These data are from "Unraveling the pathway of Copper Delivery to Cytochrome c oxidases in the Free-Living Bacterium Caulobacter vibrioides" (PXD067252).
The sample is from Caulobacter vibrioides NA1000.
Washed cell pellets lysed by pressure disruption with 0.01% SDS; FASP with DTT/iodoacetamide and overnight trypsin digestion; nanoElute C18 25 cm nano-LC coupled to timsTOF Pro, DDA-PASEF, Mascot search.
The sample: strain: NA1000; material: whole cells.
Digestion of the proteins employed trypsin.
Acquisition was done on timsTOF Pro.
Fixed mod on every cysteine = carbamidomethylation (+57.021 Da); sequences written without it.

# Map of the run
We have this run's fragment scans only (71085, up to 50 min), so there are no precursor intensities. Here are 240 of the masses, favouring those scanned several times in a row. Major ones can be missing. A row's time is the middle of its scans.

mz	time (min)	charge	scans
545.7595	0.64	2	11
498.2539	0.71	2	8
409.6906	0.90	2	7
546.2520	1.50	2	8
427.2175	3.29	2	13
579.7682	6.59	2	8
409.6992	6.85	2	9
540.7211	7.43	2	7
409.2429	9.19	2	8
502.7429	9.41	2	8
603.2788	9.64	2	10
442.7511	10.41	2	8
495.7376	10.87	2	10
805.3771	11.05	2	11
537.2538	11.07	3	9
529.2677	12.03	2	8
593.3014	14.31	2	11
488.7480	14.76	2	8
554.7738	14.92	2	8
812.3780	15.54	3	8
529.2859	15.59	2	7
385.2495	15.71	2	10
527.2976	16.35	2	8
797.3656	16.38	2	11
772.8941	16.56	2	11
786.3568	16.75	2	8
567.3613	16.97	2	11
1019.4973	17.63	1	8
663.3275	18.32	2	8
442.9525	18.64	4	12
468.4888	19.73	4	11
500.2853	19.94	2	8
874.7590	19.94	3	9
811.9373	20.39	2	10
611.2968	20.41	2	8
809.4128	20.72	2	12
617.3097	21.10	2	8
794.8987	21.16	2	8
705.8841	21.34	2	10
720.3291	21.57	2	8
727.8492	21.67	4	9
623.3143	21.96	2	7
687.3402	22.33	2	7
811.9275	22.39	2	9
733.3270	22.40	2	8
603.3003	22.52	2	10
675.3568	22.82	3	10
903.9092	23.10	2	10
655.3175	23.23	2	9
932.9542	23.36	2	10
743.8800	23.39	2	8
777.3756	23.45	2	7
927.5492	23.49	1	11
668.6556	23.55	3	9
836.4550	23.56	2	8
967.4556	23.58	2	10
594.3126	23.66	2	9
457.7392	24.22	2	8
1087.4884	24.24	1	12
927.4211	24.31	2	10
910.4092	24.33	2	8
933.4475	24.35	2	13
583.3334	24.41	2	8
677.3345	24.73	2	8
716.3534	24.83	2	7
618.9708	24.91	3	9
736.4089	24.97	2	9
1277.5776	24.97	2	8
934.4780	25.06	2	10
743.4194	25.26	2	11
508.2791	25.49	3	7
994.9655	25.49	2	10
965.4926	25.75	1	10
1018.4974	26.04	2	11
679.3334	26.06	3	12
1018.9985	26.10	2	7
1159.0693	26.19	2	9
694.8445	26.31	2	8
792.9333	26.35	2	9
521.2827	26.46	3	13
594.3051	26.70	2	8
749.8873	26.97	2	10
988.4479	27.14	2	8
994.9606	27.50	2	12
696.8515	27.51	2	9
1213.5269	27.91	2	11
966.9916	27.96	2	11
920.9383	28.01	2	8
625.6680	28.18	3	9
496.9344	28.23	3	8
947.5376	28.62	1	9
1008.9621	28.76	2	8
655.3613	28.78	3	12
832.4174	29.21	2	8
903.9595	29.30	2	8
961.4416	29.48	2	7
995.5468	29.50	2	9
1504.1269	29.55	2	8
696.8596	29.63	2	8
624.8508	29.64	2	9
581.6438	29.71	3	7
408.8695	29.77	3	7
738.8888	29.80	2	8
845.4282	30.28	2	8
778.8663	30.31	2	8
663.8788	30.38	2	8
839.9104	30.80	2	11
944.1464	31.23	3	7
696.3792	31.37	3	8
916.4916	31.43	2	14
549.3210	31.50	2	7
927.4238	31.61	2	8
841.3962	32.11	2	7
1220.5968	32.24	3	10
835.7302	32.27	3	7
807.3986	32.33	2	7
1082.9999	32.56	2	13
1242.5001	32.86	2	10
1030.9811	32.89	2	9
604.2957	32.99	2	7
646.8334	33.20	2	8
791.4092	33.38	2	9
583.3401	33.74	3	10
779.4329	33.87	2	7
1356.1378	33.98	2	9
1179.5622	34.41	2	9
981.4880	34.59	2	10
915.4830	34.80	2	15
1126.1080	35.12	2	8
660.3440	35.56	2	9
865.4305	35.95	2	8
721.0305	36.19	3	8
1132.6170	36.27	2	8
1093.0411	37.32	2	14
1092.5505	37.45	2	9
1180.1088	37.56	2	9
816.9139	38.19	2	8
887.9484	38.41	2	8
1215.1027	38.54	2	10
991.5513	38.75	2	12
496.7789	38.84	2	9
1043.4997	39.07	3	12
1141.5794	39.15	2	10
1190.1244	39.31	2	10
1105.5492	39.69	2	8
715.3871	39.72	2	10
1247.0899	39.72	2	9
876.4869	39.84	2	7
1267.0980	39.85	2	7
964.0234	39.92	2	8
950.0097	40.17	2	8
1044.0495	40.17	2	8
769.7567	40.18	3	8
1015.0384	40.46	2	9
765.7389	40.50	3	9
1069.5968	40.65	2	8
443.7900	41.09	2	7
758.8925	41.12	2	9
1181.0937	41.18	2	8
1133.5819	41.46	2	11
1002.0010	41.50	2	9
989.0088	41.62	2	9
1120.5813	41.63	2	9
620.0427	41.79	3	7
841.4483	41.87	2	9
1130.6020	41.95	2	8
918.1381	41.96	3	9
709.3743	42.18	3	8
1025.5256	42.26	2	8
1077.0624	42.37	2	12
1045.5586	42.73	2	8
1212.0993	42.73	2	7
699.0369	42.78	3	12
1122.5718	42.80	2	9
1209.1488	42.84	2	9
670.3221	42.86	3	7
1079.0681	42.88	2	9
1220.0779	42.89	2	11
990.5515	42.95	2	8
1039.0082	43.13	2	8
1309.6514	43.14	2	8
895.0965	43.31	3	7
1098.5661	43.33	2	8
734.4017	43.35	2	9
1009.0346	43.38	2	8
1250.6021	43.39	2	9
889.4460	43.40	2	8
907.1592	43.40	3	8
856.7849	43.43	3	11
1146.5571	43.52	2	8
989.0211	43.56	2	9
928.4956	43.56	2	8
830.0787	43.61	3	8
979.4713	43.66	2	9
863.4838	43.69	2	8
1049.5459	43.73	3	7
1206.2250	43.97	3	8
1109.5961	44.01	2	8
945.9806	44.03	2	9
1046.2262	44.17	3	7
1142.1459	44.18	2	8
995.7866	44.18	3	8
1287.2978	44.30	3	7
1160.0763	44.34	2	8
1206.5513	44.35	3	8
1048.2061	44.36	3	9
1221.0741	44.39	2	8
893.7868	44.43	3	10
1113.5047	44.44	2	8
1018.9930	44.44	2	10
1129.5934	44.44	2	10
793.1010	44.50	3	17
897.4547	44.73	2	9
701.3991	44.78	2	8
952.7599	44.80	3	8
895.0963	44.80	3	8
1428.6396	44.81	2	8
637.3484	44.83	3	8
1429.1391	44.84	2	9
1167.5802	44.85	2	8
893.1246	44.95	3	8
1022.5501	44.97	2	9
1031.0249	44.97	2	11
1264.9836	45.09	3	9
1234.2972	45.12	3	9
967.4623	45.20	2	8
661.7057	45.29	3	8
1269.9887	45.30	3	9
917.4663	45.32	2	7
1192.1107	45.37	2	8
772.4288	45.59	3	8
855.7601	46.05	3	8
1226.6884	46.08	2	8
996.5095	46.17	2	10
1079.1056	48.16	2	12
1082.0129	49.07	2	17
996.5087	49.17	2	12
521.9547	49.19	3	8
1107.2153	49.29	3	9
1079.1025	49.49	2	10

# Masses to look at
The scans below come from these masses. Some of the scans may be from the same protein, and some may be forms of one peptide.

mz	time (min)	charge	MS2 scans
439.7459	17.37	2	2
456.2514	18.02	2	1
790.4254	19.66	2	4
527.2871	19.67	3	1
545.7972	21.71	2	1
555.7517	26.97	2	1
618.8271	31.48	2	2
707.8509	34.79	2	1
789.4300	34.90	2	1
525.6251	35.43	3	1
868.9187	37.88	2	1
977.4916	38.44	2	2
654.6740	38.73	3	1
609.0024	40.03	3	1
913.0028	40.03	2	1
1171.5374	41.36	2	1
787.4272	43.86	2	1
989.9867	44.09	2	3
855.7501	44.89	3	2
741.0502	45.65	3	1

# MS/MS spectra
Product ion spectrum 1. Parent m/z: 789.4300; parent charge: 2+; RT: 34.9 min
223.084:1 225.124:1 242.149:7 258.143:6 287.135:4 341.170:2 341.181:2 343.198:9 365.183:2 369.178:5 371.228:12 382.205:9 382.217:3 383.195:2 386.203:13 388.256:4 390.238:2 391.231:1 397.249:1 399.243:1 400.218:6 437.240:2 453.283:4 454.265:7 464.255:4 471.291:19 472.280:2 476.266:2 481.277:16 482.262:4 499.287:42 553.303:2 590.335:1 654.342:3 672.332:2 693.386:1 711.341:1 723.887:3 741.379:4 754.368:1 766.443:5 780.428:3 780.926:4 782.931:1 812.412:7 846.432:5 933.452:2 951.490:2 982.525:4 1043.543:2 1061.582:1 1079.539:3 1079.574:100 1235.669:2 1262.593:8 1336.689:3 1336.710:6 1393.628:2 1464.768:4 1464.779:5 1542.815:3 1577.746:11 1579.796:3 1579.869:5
ID: LQTGVPGLASTYGVSK
Assignment confidence: 99%
Alternative assignments: none
Fragment ions: 390.238 is y4; 553.303 is y5; 654.342 is y6; 741.379 is y7; 812.412 is y8; 982.525 is y10; 1079.574 is y11; 1235.669 is y13; 1336.710 is y14; 1464.768 is y15; 242.149 is b2; 343.198 is b3; 400.218 is b4; 499.287 is b5; 766.443 is b8; 723.887 is y15-H2O++; 225.124 is b2-NH3; 382.205 is b4-H2O; 383.195 is b4-NH3; 481.277 is b5-H2O; 482.262 is b5-NH3; 471.291 is a5; 780.428 is p-H2O++; 780.926 is p-NH3++; 258.143 is internal TGV; 287.135 is internal QTG; 386.203 is internal QTGV

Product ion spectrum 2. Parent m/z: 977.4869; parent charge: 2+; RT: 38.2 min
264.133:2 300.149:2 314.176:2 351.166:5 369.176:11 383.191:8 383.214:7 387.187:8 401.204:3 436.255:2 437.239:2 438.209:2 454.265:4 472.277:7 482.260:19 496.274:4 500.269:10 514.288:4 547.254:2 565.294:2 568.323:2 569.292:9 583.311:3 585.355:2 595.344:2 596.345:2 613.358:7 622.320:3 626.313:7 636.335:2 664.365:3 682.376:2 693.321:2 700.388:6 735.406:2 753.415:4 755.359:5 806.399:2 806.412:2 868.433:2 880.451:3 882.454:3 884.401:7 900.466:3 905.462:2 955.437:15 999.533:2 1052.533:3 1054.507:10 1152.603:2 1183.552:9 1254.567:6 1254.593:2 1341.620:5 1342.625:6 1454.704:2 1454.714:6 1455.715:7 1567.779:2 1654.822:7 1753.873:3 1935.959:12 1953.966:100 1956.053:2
ID: EAVSILSAEVAEEGWHAR
Assignment confidence: 99%
Alternative assignments: none
Fragment ions: 383.214 is y3; 569.292 is y4; 626.313 is y5; 755.359 is y6; 884.401 is y7; 955.437 is y8; 1054.507 is y9; 1183.552 is y10; 1254.593 is y11; 1341.620 is y12; 1454.704 is y13; 1567.779 is y14; 1654.822 is y15; 1753.873 is y16; 387.187 is b4; 500.269 is b5; 613.358 is b6; 700.388 is b7; 900.466 is b9; 999.533 is b10; 868.433 is y16-H2O++; 369.176 is b4-H2O; 482.260 is b5-H2O; 595.344 is b6-H2O; 682.376 is b7-H2O; 753.415 is b8-H2O; 882.454 is b9-H2O; 472.277 is a5; 1953.966 is p; 401.204 is internal LSAE; 1342.625 is y12 isotope

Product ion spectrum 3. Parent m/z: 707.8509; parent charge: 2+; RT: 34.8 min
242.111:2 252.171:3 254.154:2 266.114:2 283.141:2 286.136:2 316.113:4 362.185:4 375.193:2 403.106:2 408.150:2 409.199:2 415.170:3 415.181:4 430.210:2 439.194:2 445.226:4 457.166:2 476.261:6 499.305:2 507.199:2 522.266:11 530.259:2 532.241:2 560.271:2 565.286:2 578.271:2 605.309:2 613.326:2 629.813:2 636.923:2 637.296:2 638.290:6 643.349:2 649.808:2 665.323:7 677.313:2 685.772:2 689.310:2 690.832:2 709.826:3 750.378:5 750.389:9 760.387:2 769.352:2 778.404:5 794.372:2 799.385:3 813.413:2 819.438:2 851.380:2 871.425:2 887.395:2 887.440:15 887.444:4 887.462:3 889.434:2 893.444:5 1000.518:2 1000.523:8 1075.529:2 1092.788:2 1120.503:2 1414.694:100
ID: VGEEIHLDFEAR
Assignment confidence: 99%
Alternative assignments: none
Fragment ions: 375.193 is y3; 522.266 is y4; 637.296 is y5; 750.378 is y6; 887.440 is y7; 1000.523 is y8; 565.286 is y9++; 629.813 is y10++; 286.136 is b3; 415.181 is b4; 665.323 is b6; 778.404 is b7; 893.444 is b8; 649.808 is y11-NH3++; 760.387 is b7-H2O; 1414.694 is p; 316.113 is internal GEE

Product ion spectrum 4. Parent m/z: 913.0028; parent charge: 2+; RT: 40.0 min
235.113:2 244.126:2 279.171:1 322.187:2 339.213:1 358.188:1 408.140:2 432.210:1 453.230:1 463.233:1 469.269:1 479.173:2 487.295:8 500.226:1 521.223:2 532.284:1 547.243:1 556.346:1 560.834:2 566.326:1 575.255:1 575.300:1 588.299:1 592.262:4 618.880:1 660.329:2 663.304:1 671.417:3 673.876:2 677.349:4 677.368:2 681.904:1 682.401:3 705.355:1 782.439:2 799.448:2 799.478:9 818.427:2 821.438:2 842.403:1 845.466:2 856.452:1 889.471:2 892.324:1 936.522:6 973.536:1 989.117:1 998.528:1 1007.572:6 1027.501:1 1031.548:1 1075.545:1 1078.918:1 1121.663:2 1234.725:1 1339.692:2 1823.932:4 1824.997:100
ID: LAYDELLAHQLALAQR
Assignment confidence: 99%
Alternative assignments: none
Fragment ions: 487.295 is y4; 671.417 is y6; 799.478 is y7; 936.522 is y8; 1007.572 is y9; 560.834 is y10++; 681.904 is y12++; 856.452 is y15++; 592.262 is b5; 705.355 is b6; 818.427 is b7; 889.471 is b8; 782.439 is y7-NH3; 677.349 is a6; 1824.997 is p; 322.187 is internal LAH; 408.140 is internal YDE; 521.223 is internal YDEL

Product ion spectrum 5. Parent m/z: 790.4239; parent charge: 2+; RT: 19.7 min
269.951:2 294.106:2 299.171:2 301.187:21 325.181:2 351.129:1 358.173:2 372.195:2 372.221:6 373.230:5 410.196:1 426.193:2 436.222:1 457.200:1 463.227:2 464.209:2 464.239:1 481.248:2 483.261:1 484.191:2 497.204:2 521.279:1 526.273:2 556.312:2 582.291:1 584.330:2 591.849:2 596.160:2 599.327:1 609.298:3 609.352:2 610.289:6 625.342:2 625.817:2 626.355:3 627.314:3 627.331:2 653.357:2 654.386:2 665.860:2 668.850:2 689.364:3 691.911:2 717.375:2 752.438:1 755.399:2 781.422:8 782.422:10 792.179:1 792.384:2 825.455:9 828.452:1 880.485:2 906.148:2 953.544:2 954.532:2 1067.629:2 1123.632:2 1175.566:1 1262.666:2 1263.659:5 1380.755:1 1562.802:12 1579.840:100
ID: QAEQGLKPGAEVAPGK
Assignment confidence: 99%
Alternative assignments: none
Fragment ions: 301.187 is y3; 372.221 is y4; 825.455 is y9; 953.544 is y10; 1123.632 is y12; 626.355 is y13++; 1380.755 is y14; 457.200 is b4; 627.314 is b6; 755.399 is b7; 717.375 is b15++; 653.357 is y7-H2O; 497.204 is b5-NH3; 609.298 is b6-H2O; 610.289 is b6-NH3; 781.422 is p-H2O++; 1579.840 is p; 299.171 is internal QGL

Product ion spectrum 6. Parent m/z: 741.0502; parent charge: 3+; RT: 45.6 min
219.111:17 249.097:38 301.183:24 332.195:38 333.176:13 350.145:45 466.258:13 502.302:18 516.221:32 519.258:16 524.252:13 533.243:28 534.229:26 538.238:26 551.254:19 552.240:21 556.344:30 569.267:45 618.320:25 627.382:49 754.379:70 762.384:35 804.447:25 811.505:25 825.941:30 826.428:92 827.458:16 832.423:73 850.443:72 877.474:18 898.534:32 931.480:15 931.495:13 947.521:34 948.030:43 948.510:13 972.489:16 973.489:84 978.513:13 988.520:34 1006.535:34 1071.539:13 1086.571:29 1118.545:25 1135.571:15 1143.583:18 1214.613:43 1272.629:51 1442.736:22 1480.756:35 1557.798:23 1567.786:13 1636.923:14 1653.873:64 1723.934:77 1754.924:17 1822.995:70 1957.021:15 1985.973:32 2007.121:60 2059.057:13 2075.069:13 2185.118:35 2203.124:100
ID: QHTTTPLAVGEIFAHVWDAK
Assignment confidence: 99%
Alternative assignments: none
Fragment ions: 333.176 is y3; 519.258 is y4; 618.320 is y5; 826.428 is y7; 973.489 is y8; 1086.571 is y9; 1272.629 is y11; 1442.736 is y13; 877.474 is y16++; 978.513 is y18++; 569.267 is b5; 850.443 is b8; 1006.535 is b10; 1135.571 is b11; 2075.069 is b19; 249.097 is b2-NH3; 350.145 is b3-NH3; 551.254 is b5-H2O; 552.240 is b5-NH3; 762.384 is b7-NH3; 832.423 is b8-H2O; 931.495 is b9-H2O; 466.258 is b9-H2O++; 988.520 is b10-H2O; 1118.545 is b11-NH3; 1985.973 is b18-H2O; 219.111 is internal FA; 332.195 is internal IFA; 538.238 is internal HVWD

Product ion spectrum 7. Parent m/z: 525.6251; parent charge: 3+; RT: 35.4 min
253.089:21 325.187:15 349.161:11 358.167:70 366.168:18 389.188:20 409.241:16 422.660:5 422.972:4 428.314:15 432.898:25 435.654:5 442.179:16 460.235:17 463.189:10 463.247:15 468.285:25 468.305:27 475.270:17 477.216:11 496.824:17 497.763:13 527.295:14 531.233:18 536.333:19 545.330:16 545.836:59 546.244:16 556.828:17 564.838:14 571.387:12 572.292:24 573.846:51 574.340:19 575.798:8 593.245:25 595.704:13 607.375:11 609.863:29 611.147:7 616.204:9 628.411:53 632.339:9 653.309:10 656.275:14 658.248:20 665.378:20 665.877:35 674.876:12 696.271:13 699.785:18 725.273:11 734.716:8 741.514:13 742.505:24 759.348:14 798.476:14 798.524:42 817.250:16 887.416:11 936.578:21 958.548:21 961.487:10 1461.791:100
ID: LDEAGPGHGLGLAIVR
Assignment confidence: 99%
Alternative assignments: none
Fragment ions: 571.387 is y5; 628.411 is y6; 798.524 is y8; 468.285 is y9++; 545.330 is y11++; 573.846 is y12++; 1461.791 is y15; 358.167 is b3; 665.378 is y14-NH3++; 759.348 is b8-H2O; 349.161 is internal GPGH

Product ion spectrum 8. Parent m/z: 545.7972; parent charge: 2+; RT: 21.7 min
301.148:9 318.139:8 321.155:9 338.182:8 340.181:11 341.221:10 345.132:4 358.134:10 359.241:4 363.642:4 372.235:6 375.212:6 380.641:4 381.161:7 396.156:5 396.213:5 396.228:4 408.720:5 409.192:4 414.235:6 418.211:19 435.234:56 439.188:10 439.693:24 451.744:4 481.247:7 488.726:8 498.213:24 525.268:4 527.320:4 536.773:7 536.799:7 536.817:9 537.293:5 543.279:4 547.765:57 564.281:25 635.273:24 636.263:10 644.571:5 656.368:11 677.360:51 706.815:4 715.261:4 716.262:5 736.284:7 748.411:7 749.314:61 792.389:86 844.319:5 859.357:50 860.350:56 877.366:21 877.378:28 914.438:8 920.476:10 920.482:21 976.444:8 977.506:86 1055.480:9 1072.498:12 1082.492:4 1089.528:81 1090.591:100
ID: LGKDLEPYR
Assignment confidence: 99%
Alternative assignments: none
Fragment ions: 338.182 is y2; 435.234 is y3; 564.281 is y4; 677.360 is y5; 792.389 is y6; 920.482 is y7; 977.506 is y8; 414.235 is b4; 527.320 is b5; 656.368 is b6; 321.155 is y2-NH3; 418.211 is y3-NH3; 451.744 is y7-H2O++; 396.228 is b4-H2O; 536.799 is p-H2O++; 1090.591 is p

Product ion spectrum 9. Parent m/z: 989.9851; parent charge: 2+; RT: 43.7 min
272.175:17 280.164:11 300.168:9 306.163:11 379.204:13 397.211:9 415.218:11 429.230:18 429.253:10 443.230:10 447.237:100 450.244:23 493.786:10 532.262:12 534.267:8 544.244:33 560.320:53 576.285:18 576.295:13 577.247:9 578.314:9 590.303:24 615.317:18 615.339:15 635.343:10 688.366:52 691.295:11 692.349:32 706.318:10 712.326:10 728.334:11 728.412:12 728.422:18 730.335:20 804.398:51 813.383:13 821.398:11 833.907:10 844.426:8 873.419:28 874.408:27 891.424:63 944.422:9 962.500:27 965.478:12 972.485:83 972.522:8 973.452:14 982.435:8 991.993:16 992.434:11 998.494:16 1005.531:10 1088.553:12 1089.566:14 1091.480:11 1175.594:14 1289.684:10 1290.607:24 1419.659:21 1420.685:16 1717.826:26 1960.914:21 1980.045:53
ID: LFWLEDSVPAENQAGFR
Assignment confidence: 99%
Alternative assignments: none
Fragment ions: 379.204 is y3; 450.244 is y4; 578.314 is y5; 692.349 is y6; 821.398 is y7; 1088.553 is y10; 1175.594 is y11; 1290.607 is y12; 1419.659 is y13; 447.237 is b3; 560.320 is b4; 804.398 is b6; 891.424 is b7; 874.408 is y8-H2O; 429.230 is b3-H2O; 873.419 is b7-H2O; 972.485 is b8-H2O; 397.211 is internal VPAE; 544.244 is internal WLED; 576.285 is internal FWLE

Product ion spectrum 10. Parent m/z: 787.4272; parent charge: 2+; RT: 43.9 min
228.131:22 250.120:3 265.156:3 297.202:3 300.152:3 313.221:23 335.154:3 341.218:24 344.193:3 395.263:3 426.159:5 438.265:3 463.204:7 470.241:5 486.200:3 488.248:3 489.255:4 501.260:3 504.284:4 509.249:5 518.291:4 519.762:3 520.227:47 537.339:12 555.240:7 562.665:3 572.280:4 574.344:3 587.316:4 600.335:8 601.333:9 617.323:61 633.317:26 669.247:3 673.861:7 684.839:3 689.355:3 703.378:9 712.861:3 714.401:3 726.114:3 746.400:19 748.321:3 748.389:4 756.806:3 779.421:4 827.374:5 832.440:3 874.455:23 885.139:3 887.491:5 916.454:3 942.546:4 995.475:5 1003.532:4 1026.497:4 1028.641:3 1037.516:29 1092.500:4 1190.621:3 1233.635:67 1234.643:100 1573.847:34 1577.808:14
ID: VAGLPVYQLLGGACR
Assignment confidence: 99%
Alternative assignments: none
Fragment ions: 335.154 is y2; 463.204 is y4; 520.227 is y5; 633.317 is y6; 746.400 is y7; 874.455 is y8; 1037.516 is y9; 1233.635 is y11; 617.323 is y11++; 673.861 is y12++; 228.131 is b3; 341.218 is b4; 438.265 is b5; 537.339 is b6; 313.221 is a4; 1573.847 is p; 488.248 is internal PVYQ; 504.284 is internal VYQL; 601.333 is internal PVYQL; 1234.643 is y11 isotope

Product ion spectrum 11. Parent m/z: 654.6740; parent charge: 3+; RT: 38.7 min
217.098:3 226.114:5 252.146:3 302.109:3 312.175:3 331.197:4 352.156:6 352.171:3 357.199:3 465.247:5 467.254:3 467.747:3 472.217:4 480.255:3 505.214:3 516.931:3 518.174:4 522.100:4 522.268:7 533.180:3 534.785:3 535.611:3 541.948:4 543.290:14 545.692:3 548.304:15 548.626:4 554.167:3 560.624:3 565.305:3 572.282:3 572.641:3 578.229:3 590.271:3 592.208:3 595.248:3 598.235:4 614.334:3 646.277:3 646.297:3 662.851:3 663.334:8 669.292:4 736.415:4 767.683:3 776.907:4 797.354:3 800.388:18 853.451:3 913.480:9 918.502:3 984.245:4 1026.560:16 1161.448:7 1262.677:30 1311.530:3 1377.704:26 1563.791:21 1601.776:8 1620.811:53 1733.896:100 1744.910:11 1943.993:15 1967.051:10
ID: EVLGWDVHLLHDVHHR
Assignment confidence: 99%
Alternative assignments: none
Fragment ions: 312.175 is y2; 548.304 is y4; 663.334 is y5; 800.388 is y6; 913.480 is y7; 1026.560 is y8; 1262.677 is y10; 1377.704 is y11; 1563.791 is y12; 1620.811 is y13; 1733.896 is y14; 646.297 is y5-NH3; 465.247 is internal DVHL; 472.217 is internal LGWD

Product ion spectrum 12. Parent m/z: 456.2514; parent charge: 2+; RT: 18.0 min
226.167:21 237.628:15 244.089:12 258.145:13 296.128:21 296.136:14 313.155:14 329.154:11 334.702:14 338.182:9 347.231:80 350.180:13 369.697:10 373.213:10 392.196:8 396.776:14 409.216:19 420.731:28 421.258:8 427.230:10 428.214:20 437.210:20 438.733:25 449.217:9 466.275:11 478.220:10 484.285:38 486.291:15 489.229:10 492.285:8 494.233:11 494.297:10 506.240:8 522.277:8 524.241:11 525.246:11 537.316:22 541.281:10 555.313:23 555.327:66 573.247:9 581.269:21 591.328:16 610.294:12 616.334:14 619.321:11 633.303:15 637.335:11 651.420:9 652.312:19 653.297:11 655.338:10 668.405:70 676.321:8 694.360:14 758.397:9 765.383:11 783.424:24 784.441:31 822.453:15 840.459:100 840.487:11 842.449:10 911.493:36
ID: AGDLAHSLK
Assignment confidence: 99%
Alternative assignments: none
Fragment ions: 347.231 is y3; 484.285 is y4; 555.327 is y5; 668.405 is y6; 334.702 is y6++; 783.424 is y7; 840.459 is y8; 420.731 is y8++; 244.089 is b3; 428.214 is b5; 652.312 is b7; 765.383 is b8; 466.275 is y4-H2O; 537.316 is y5-H2O; 822.453 is y8-H2O; 911.493 is p; 296.136 is internal AHS; 338.182 is internal HSL; 409.216 is internal LAHS; 437.210 is internal DLAH

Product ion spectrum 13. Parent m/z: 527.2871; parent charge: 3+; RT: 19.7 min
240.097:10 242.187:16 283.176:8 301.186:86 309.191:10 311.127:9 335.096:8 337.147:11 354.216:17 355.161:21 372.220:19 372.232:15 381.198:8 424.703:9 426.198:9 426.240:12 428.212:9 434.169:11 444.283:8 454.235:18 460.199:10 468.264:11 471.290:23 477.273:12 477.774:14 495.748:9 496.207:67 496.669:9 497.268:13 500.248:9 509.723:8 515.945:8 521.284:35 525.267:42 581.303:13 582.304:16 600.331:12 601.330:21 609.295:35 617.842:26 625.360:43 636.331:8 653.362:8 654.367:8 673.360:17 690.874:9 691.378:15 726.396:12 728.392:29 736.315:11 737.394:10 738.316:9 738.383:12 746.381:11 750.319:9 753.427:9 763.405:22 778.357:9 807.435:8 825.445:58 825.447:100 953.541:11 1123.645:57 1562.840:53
The same neutral mass as scan 5, in a different charge state and at about the same time. Recurring here: scan 5's y3, y4, y9, y10 and y12.
ID: QAEQGLKPGAEVAPGK
Assignment confidence: 99%
Alternative assignments: none
Fragment ions: 301.186 is y3; 372.220 is y4; 471.290 is y5; 600.331 is y6; 728.392 is y8; 825.447 is y9; 953.541 is y10; 477.273 is y10++; 1123.645 is y12; 690.874 is y14++; 726.396 is y15++; 283.176 is y3-H2O; 653.362 is y7-H2O; 807.435 is y9-H2O; 468.264 is y10-H2O++; 617.842 is y13-NH3++; 496.207 is b5-H2O; 609.295 is b6-H2O; 737.394 is b7-H2O; 738.383 is b7-NH3; 521.284 is p-H2O+++; 242.187 is internal LK; 355.161 is internal PGAE; 428.212 is internal EQGL; 525.267 is internal PGAEVA; 477.774 is y10++ isotope

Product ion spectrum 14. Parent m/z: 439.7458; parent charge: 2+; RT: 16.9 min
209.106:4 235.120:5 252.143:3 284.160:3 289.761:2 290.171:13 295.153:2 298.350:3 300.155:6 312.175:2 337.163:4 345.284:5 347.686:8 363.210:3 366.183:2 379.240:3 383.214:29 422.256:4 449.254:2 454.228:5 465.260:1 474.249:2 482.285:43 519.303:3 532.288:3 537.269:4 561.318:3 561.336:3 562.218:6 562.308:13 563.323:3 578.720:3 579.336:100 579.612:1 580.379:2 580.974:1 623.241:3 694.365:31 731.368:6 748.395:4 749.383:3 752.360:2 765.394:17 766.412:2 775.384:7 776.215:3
ID: LADPVAHR
Assignment confidence: 99%
Alternative assignments: none
Fragment ions: 312.175 is y2; 383.214 is y3; 482.285 is y4; 579.336 is y5; 290.171 is y5++; 694.365 is y6; 347.686 is y6++; 765.394 is y7; 300.155 is b3; 295.153 is y2-NH3; 366.183 is y3-NH3; 465.260 is y4-NH3; 562.308 is y5-NH3

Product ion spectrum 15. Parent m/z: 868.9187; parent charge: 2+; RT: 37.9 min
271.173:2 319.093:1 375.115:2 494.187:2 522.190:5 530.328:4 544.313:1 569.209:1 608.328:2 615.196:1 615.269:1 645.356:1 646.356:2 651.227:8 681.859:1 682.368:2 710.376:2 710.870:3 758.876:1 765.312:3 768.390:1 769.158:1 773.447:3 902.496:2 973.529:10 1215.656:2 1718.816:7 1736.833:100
ID: SDDGFEIAEKDLELR
Assignment confidence: 99%
Alternative assignments: none
Fragment ions: 530.328 is y4; 645.356 is y5; 773.447 is y6; 902.496 is y7; 973.529 is y8; 1215.656 is y10; 608.328 is y10++; 681.859 is y11++; 710.376 is y12++; 375.115 is b4; 522.190 is b5; 651.227 is b6; 271.173 is y2-NH3; 758.876 is y13-H2O++; 494.187 is a5; 1736.833 is p

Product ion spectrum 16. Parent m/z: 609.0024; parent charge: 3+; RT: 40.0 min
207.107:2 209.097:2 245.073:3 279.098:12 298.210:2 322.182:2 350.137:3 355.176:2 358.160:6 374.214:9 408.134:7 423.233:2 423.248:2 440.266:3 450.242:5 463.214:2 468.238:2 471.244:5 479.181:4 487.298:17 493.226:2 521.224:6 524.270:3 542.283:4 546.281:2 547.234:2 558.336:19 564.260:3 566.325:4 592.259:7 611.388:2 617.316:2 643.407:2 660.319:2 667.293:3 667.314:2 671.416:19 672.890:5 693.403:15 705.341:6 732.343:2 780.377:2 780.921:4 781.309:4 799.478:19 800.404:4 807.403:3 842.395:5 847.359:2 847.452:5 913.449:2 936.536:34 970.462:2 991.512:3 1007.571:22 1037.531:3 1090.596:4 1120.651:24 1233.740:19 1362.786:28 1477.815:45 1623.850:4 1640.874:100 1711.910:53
The same neutral mass as scan 4, at another charge and at about the same time. Recurring here: scan 4's b5, b6, y4, y6, y7, y8 and y9.
ID: LAYDELLAHQLALAQR
Assignment confidence: 99%
Alternative assignments: none
Fragment ions: 374.214 is y3; 487.298 is y4; 558.336 is y5; 671.416 is y6; 799.478 is y7; 936.536 is y8; 1007.571 is y9; 1120.651 is y10; 1233.740 is y11; 1362.786 is y12; 1477.815 is y13; 1640.874 is y14; 1711.910 is y15; 463.214 is b4; 592.259 is b5; 705.341 is b6; 672.890 is y12-H2O++; 1623.850 is y14-NH3; 847.452 is y15-H2O++; 279.098 is internal YD; 298.210 is internal LLA; 350.137 is internal AYD; 358.160 is internal DEL; 450.242 is internal LAHQ; 471.244 is internal DELL; 521.224 is internal YDEL

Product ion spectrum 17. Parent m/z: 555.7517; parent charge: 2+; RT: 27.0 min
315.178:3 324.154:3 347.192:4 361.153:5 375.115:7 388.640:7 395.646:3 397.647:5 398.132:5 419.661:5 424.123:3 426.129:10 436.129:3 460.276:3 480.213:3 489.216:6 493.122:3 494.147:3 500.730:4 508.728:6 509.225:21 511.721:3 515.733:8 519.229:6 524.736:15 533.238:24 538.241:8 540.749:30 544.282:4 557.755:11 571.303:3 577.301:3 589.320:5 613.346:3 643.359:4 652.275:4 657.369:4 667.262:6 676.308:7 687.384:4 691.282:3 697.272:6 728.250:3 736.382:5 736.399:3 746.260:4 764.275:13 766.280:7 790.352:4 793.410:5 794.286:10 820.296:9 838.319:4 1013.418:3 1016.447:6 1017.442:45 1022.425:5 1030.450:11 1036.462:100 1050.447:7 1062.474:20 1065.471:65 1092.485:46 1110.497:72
Relative to scan 15, this peptide measures about 626.33 Da lighter. Recurring here: scan 15's b4. Shifted by that mass: that scan's y8 to 347.192 (y3 here), y10 to 589.320 (y5 here).
ID: SDDGFEIAEK
Assignment confidence: 90%
Alternative assignments: none
Fragment ions: 347.192 is y3; 460.276 is y4; 589.320 is y5; 736.382 is y6; 793.410 is y7; 375.115 is b4; 571.303 is y5-H2O; 1110.497 is p

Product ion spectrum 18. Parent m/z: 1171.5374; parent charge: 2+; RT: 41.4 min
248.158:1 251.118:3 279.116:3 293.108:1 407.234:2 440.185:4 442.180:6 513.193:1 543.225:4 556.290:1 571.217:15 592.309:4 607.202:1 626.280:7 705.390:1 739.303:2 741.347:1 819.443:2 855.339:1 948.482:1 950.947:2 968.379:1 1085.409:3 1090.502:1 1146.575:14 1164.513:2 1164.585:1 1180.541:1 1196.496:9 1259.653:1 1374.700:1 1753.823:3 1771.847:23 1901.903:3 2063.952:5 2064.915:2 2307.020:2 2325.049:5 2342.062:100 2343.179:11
ID: MFYEPADNDLPTENIWSTAK
Assignment confidence: 50%
Alternative assignments: MFYEPADNDLPTENLWSTAK (50%)
Fragment ions for the first candidate: 592.309 is y5; 705.390 is y6; 819.443 is y7; 948.482 is y8; 1146.575 is y10; 1259.653 is y11; 1374.700 is y12; 1771.847 is y16; 950.947 is y17++; 2063.952 is y18; 279.116 is b2; 442.180 is b3; 571.217 is b4; 739.303 is b6; 968.379 is b8; 1196.496 is b10; 1753.823 is y16-H2O; 251.118 is a2; 543.225 is a4; 2342.062 is p; 513.193 is internal PADND; 626.280 is internal PADNDL

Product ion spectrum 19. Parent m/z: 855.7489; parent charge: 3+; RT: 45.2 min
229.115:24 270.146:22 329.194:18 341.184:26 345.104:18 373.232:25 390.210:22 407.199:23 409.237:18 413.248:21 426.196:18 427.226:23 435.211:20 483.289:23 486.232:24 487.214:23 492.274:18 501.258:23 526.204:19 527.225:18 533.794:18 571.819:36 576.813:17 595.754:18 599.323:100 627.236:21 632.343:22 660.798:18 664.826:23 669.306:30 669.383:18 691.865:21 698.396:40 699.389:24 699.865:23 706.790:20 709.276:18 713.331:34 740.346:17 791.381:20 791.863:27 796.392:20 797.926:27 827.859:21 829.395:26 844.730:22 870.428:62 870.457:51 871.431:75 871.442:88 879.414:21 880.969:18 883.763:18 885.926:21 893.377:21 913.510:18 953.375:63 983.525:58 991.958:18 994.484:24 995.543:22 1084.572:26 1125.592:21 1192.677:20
ID: no peptide assigned

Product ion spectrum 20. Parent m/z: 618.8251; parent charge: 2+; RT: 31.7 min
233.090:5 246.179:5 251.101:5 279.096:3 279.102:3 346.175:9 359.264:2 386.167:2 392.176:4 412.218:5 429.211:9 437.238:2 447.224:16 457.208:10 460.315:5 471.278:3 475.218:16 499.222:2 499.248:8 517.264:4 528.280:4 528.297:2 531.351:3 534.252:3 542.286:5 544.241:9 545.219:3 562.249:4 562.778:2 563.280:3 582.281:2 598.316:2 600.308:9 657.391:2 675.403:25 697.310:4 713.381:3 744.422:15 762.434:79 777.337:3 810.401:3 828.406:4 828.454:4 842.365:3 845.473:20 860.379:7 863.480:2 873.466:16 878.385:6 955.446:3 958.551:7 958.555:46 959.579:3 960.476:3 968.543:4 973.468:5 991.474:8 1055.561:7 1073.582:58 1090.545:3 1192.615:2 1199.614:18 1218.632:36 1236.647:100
ID: not identified

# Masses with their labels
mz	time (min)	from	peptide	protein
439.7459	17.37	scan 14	LADPVAHR	recG
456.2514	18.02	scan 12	AGDLAHSLK	histidine kinase (A0A0H3C7R0)
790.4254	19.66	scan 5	QAEQGLKPGAEVAPGK	Uncharacterized protein (A0A0H3IWJ9)
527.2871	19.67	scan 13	QAEQGLKPGAEVAPGK	Uncharacterized protein (A0A0H3IWJ9)
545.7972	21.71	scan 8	LGKDLEPYR	CC_0532 (or a close relative)
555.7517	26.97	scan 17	SDDGFEIAEK	recG
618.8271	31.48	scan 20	not assigned	-
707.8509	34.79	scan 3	VGEEIHLDFEAR	truA
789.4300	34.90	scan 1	LQTGVPGLASTYGVSK	CC_0532
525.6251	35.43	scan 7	LDEAGPGHGLGLAIVR	histidine kinase (A0A0H3C7R0)
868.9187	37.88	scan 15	SDDGFEIAEKDLELR	recG
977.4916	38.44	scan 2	EAVSILSAEVAEEGWHAR	truA
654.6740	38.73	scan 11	EVLGWDVHLLHDVHHR	CC_0532
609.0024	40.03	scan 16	LAYDELLAHQLALAQR	recG
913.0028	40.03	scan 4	LAYDELLAHQLALAQR	recG
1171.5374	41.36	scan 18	MFYEPADNDLPTENIWSTAK (I or L uncertain)	CC_0532
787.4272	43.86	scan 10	VAGLPVYQLLGGACR	CC_0532
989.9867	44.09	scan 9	LFWLEDSVPAENQAGFR	CC_0532
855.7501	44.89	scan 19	not assigned	-
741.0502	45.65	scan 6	QHTTTPLAVGEIFAHVWDAK	CC_0532

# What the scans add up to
- Scans 1, 6, 8, 9, 10, 11 and 18: 7 peptides of D-mannonate dehydratase CC0532 (CC_0532, Q9AAR4). These scans cover residues 101-115, 149-164, 167-186, 200-215, 224-249 and 253-272 of its 403 residues. 1 of the peptides could also come from a close relative.
- Scans 2 and 3: 2 peptides of tRNA pseudouridine synthase A (truA, B8GYF0). These scans cover residues 86-103 and 179-190 of its 247 residues.
- Scans 4, 14, 15, 16 and 17: 4 peptides of ATP-dependent DNA helicase recG (recG, A0A0H3C9J8). These scans cover residues 223-238, 612-626 and 644-651 of its 698 residues.
- Scans 7 and 12: 2 peptides of histidine kinase (CCNA_01363, A0A0H3C7R0). These scans cover residues 242-250 and 404-419 of its 452 residues.